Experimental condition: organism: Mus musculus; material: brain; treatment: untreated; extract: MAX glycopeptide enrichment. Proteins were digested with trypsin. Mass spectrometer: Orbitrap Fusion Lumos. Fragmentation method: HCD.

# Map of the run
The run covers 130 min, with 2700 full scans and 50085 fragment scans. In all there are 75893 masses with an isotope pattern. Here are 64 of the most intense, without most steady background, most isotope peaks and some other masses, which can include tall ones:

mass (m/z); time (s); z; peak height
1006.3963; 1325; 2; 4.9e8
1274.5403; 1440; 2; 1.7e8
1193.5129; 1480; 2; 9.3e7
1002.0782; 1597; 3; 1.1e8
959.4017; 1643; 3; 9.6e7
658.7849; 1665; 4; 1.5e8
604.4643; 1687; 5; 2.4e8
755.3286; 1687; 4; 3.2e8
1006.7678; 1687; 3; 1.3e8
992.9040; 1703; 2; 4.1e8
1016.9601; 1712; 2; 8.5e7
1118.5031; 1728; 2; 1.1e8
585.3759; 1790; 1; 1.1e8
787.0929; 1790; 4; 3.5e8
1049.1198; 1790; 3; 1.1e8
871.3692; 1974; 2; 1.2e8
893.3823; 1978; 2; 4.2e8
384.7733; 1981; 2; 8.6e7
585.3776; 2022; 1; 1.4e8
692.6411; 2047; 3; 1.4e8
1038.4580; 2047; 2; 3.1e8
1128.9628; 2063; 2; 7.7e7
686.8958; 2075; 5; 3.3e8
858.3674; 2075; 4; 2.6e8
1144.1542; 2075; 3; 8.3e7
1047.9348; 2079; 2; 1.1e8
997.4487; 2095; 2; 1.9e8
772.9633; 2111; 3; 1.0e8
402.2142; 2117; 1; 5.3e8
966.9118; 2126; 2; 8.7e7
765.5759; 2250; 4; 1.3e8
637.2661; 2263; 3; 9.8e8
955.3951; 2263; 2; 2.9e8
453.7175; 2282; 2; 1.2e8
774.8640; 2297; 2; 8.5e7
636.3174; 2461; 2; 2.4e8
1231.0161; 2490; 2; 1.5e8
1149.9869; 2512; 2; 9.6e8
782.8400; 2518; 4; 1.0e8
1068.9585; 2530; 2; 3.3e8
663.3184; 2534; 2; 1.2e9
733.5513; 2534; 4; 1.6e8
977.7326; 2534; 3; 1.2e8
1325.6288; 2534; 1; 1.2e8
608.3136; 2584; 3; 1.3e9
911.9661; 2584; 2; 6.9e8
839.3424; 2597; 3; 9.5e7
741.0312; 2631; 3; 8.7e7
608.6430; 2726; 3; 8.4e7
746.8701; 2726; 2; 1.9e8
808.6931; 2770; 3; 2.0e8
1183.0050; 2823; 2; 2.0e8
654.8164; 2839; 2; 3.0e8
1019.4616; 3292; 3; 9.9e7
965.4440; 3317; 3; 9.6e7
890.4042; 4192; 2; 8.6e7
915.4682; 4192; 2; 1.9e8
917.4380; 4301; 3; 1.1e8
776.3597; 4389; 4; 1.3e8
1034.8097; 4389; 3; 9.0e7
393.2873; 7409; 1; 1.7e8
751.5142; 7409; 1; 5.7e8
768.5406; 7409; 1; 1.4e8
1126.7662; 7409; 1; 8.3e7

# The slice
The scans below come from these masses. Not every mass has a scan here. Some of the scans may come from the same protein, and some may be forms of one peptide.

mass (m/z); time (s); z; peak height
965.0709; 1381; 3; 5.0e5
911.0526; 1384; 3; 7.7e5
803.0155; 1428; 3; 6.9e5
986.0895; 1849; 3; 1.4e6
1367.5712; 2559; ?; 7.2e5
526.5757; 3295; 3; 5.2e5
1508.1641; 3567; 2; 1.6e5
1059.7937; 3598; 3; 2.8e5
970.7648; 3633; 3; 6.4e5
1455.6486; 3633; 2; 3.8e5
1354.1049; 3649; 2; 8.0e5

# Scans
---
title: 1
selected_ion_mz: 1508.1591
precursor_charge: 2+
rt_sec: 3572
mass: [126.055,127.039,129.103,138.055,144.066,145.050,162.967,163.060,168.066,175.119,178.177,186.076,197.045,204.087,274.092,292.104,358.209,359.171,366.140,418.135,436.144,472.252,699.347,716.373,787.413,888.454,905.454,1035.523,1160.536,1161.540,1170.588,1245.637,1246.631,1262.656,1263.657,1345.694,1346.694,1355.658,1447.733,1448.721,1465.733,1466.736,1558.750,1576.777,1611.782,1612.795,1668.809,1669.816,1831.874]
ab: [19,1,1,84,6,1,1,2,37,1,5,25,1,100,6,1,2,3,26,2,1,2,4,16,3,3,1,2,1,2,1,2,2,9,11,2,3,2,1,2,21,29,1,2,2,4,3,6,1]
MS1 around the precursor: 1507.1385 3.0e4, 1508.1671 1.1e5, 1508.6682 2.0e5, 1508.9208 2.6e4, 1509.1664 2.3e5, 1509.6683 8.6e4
Labelled peaks: y3 +PNK 358.209; y4 +N 472.252; y6 +PF 716.373; y7 +A 787.413; y8 +T 888.454; y9 +F 1035.523; b8 905.454; y1-H2O 129.103; y6-NH3 699.347; ox HexNAc fragment 138.055; ox HexNAc fragment 144.066; ox HexNAc-2H2O 168.066; ox HexNAc-H2O 186.076; ox HexNAc 204.087; ox HexHexNAc 366.140; Y0 1262.656; Y1 1465.733; Y1+Fuc 1611.782; Y2 1668.809; internal-PFN 359.171; Y0 isotope 1263.657; Y1 isotope 1466.736
Suggested sequence: INFTAPFNPNK with an N-glycan of about 1753 Da, composition not settled (90%)

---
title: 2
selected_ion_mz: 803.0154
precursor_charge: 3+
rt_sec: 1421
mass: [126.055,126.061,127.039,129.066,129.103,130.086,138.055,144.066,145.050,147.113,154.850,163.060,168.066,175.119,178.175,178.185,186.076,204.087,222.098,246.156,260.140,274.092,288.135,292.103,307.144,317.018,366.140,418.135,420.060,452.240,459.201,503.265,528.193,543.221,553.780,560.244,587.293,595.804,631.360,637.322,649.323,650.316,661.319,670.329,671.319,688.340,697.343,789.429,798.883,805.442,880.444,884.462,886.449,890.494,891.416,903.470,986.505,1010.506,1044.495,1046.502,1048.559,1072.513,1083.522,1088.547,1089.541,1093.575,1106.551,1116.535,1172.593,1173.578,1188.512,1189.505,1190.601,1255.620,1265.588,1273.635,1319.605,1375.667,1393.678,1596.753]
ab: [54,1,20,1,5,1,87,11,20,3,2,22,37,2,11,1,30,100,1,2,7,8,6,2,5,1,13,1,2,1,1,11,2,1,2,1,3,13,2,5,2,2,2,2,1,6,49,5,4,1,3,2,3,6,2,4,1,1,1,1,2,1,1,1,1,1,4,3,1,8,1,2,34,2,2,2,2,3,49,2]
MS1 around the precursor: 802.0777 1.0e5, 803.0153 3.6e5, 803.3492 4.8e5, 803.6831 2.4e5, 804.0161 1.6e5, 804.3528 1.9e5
Labelled peaks: y1 +K 147.113; y2 +C[Carbamidomethyl] 307.144; y4 +PV 503.265; y5 +K 631.360; y7 +GT 789.429; y8 +N 903.470; y8++ 452.240; y9 +W 1089.541; b2 +TW 288.135; b4 +NG 459.201; b5 +T 560.244; b6 +K 688.340; b8 +PV 884.462; b9 +C[Carbamidomethyl] 1044.495; y1-H2O 129.103; y1-NH3 130.086; y8-NH3 886.449; b5-NH3 543.221; b6-H2O 670.329; b6-NH3 671.319; a2 260.140; ox HexNAc fragment 138.055; ox HexNAc fragment 144.066; ox HexNAc-2H2O 168.066; ox HexNAc-H2O 186.076; ox HexNAc 204.087; ox HexHexNAc 366.140; ox Hex2HexNAc 528.193; Y0++ 595.804; Y1++ 697.343; Y2++ 798.883; Y0 1190.601; Y1 1393.678; Y2 1596.753
Suggested sequence: TWNGTKPVC[Carbamidomethyl]K with an N-glycan of about 1216 Da, composition not settled (90%)

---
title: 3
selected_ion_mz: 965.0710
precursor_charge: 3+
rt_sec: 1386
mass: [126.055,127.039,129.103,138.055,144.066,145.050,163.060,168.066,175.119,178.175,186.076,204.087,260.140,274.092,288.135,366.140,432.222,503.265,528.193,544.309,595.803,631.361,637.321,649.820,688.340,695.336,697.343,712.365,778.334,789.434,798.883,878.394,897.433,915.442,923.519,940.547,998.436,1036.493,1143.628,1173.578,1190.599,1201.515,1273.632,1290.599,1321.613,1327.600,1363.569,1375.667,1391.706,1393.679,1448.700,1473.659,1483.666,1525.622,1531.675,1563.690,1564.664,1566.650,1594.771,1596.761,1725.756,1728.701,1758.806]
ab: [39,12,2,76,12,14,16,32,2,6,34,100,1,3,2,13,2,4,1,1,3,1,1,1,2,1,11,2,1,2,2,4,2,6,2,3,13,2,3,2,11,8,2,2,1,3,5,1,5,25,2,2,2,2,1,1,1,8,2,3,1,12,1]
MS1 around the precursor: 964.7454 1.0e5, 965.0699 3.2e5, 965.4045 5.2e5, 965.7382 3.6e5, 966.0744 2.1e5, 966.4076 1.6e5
Labelled peaks: y4 503.265; y5 +K 631.361; y7 +GT 789.434; b2 +TW 288.135; b6 688.340; y1-H2O 129.103; a2 260.140; ox HexNAc fragment 138.055; ox HexNAc fragment 144.066; ox HexNAc-2H2O 168.066; ox HexNAc-H2O 186.076; ox HexNAc 204.087; ox HexHexNAc 366.140; ox Hex2HexNAc 528.193; Y0++ 595.803; Y1++ 697.343; Y2++ 798.883; Y0 1190.599; Y1 1393.679; Y2 1596.761; Y3 1758.806
Suggested sequence: TWN[Glycan:HexNAc2Hex8]GTKPVC[Carbamidomethyl]K (90%)

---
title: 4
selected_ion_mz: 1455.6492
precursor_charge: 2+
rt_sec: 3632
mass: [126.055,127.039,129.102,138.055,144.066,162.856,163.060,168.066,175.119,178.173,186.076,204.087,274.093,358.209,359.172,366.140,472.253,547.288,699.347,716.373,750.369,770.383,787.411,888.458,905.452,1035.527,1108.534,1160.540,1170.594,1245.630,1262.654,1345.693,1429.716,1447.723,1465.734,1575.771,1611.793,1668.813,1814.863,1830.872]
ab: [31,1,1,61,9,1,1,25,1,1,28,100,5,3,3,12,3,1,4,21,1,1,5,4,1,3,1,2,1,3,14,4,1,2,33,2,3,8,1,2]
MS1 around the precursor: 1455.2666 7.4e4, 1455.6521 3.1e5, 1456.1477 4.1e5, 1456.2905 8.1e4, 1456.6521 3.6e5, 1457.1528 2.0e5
Labelled peaks: y3 +PNK 358.209; y4 +N 472.253; y6 +PF 716.373; y7 +A 787.411; y8 +T 888.458; y9 +F 1035.527; b5 547.288; b8 +PFN 905.452; y1-H2O 129.102; y6-NH3 699.347; y7-NH3 770.383; ox HexNAc fragment 138.055; ox HexNAc fragment 144.066; ox HexNAc-2H2O 168.066; ox HexNAc-H2O 186.076; ox HexNAc 204.087; ox HexHexNAc 366.140; Y0 1262.654; Y1 1465.734; Y1+Fuc 1611.793; Y2 1668.813; Y2+Fuc 1814.863; Y3 1830.872; internal-PFN 359.172
Suggested sequence: INFTAPFNPNK carrying about 1648 Da of N-glycan of unsettled composition (90%)

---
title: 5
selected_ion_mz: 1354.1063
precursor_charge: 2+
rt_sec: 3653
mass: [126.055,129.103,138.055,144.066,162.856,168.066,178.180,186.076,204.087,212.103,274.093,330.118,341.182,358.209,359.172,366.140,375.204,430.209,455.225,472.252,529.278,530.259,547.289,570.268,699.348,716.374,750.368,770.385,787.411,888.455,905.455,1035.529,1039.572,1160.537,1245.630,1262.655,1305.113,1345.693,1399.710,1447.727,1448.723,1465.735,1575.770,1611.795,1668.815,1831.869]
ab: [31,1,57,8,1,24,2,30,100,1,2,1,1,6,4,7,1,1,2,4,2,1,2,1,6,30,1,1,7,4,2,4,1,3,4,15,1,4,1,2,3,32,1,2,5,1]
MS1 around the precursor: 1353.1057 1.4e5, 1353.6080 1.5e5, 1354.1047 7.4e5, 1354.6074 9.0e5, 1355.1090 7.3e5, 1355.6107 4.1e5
Labelled peaks: y3 +PNK 358.209; y4 +N 472.252; y6 +PF 716.374; y7 +A 787.411; y8 +T 888.455; y9 +F 1035.529; b3 +INF 375.204; b5 +TA 547.289; b8 +PFN 905.455; y1-H2O 129.103; y3-NH3 341.182; y4-NH3 455.225; y6-NH3 699.348; y7-NH3 770.385; b5-H2O 529.278; b5-NH3 530.259; ox HexNAc fragment 138.055; ox HexNAc fragment 144.066; ox HexNAc-2H2O 168.066; ox HexNAc-H2O 186.076; ox HexNAc 204.087; ox HexHexNAc 366.140; Y0 1262.655; Y1 1465.735; Y1+Fuc 1611.795; Y2 1668.815; internal-NP 212.103; internal-PFN 359.172; internal-APFN 430.209; internal-PFNPN 570.268
Suggested sequence: IN[Glycan:HexNAc4Hex3Fuc1]FTAPFNPNK (90%)

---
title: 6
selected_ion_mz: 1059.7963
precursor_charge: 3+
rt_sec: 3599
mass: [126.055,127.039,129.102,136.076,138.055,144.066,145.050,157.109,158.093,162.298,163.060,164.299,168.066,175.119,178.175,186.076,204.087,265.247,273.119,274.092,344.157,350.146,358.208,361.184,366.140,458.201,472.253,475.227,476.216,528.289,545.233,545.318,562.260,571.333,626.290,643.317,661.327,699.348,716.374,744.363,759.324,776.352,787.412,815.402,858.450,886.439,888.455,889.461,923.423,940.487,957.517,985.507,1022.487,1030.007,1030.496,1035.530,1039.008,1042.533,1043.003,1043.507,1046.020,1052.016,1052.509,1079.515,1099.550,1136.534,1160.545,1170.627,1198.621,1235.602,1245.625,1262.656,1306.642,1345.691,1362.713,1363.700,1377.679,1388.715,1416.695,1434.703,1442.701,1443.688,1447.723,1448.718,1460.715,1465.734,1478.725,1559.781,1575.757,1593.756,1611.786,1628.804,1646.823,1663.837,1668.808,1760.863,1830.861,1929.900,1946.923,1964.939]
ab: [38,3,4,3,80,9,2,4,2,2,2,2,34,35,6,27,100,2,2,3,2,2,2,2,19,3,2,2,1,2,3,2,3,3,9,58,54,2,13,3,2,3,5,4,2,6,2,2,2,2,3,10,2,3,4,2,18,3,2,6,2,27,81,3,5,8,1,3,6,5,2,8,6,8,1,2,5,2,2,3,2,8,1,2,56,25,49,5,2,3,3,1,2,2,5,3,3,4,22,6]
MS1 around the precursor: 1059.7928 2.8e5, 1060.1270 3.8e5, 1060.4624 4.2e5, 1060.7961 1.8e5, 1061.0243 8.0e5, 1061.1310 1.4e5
Labelled peaks: y3 +PNK 358.208; y4 +N 472.253; y6 +PF 716.374; y7 +A 787.412; y8 +T 888.455; y9 +F 1035.530; y1-H2O 129.102; y6-NH3 699.348; ox HexNAc fragment 138.055; ox HexNAc fragment 144.066; ox HexNAc-2H2O 168.066; ox HexNAc-H2O 186.076; ox HexNAc 204.087; ox HexHexNAc 366.140; Y0 1262.656; Y1 1465.734; Y1+Fuc 1611.786; Y2 1668.808; Y3 1830.861; y8 isotope 889.461
Suggested sequence: INFTAPFNPNK plus an N-glycan near 1915 Da; its composition is open (90%)

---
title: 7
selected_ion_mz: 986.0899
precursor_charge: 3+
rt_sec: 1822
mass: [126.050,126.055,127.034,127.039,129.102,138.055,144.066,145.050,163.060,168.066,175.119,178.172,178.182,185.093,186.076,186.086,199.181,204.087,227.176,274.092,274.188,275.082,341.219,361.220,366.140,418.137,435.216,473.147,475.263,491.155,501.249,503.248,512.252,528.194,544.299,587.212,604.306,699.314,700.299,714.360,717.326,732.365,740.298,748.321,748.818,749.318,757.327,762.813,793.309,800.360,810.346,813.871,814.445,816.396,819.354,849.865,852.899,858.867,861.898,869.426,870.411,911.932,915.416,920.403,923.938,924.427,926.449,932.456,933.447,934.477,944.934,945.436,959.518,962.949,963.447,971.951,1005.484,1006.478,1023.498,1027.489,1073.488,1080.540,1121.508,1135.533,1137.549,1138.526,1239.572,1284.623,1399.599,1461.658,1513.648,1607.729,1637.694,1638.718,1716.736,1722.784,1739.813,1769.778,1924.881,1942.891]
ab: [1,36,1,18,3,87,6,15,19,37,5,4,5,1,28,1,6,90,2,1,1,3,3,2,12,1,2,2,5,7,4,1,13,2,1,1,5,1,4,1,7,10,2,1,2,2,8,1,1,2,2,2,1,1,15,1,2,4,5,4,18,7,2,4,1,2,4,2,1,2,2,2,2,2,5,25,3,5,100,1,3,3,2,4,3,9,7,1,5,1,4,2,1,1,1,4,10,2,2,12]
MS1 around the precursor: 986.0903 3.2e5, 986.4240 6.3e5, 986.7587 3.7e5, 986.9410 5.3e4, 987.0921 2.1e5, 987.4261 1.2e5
Labelled peaks: y1 +R 175.119; y2 +V 274.188; y3 +S 361.220; y4 +N 475.263; y5 +E 604.306; y6 +Q 732.365; y7 +H 869.426; y7++ 435.216; y8 +G 926.449; y9 +P 1023.498; y9++ 512.252; y10 +D 1138.526; y11 +T 1239.572; y12 +C[Carbamidomethyl] 1399.599; y12++ 700.299; y13 +N 1513.648; y13++ 757.327; y14++ +I 813.871; b2 +II 227.176; b3 +N 341.219; b4 +C[Carbamidomethyl] 501.249; b6 +TD 717.326; y6-H2O 714.360; y9-H2O 1005.484; y9-NH3 1006.478; y9-H2O++ 503.248; y10-NH3 1121.508; y13-H2O++ 748.321; y13-NH3++ 748.818; b6-H2O 699.314; a2 199.181; ox HexNAc fragment 138.055; ox HexNAc fragment 144.066; ox HexNAc-2H2O 168.066; ox HexNAc-H2O 186.076; ox HexNAc 204.087; ox HexHexNAc 366.140; ox Hex2HexNAc 528.194; Y0++ 870.411; Y1++ 971.951; Y2++ 1073.488; Y0 1739.813; Y1 1942.891; internal-NC[Carbamidomethyl] 275.082; internal-NC[Carbamidomethyl]TD 491.155; y13-NH3++ isotope 749.318
Suggested sequence: IIN[Glycan:HexNAc2Hex5]C[Carbamidomethyl]TDPGHQENSVR (90%)

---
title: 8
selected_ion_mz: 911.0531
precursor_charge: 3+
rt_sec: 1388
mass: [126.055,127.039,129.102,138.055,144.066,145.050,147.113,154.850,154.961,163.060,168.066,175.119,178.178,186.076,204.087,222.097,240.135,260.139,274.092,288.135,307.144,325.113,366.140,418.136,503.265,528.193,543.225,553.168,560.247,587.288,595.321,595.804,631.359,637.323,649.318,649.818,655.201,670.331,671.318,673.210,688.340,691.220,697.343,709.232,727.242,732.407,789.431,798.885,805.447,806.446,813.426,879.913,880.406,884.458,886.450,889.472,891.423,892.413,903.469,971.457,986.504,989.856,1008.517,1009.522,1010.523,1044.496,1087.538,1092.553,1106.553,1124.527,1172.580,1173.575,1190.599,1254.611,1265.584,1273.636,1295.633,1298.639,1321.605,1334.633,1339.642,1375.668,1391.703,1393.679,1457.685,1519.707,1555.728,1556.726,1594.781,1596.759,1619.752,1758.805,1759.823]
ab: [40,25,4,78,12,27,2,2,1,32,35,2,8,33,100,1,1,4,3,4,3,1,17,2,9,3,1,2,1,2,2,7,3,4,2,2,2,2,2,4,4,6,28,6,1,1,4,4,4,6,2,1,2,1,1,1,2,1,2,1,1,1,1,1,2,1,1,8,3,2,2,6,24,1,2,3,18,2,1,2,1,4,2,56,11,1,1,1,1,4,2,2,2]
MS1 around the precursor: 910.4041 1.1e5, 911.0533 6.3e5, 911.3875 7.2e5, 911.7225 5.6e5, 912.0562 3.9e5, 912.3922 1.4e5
Labelled peaks: y1 +K 147.113; y2 +C[Carbamidomethyl] 307.144; y4 +PV 503.265; y5 +K 631.359; y6 +T 732.407; y7 +G 789.431; y8 +N 903.469; b2 +TW 288.135; b5 +NGT 560.247; b6 +K 688.340; b8 +PV 884.458; b9 +C[Carbamidomethyl] 1044.496; y1-H2O 129.102; y8-NH3 886.450; b5-NH3 543.225; b6-H2O 670.331; b6-NH3 671.318; a2 260.139; ox HexNAc fragment 138.055; ox HexNAc fragment 144.066; ox HexNAc-2H2O 168.066; ox HexNAc-H2O 186.076; ox HexNAc 204.087; ox HexHexNAc 366.140; ox Hex2HexNAc 528.193; Y0++ 595.804; Y1++ 697.343; Y2++ 798.885; Y3++ 879.913; Y0 1190.599; Y1 1393.679; Y2 1596.759; Y3 1758.805; Y3 isotope 1759.823
Suggested sequence: TWN[Glycan:HexNAc2Hex7]GTKPVC[Carbamidomethyl]K (90%)

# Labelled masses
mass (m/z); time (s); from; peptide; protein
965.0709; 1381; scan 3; TWN[Glycan:HexNAc2Hex8]GTKPVC[Carbamidomethyl]K; Csmd2
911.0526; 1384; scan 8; TWN[Glycan:HexNAc2Hex7]GTKPVC[Carbamidomethyl]K; Csmd2
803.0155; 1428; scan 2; TWNGTKPVC[Carbamidomethyl]K, glycosylated (about 1216 Da of glycan, composition uncertain); Csmd2
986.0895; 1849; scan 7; IIN[Glycan:HexNAc2Hex5]C[Carbamidomethyl]TDPGHQENSVR; Csmd2
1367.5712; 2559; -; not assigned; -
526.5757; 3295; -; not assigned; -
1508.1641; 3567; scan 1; INFTAPFNPNK plus an N-glycan near 1753 Da; its composition is open; Grm3
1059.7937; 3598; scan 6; INFTAPFNPNK, glycosylated (about 1915 Da of glycan, composition uncertain); Grm3
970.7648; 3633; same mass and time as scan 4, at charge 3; INFTAPFNPNK plus an N-glycan near 1648 Da; its composition is open; Grm3
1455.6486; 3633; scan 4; INFTAPFNPNK carrying about 1648 Da of N-glycan of unsettled composition; Grm3
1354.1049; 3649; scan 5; IN[Glycan:HexNAc4Hex3Fuc1]FTAPFNPNK; Grm3

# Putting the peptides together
- Scans 2, 3, 7 and 8: 2 peptides of CUB and Sushi multiple domains 2 (Csmd2, V9GX34). These scans cover residues 2832-2846 and 3123-3132 of its 3611 residues.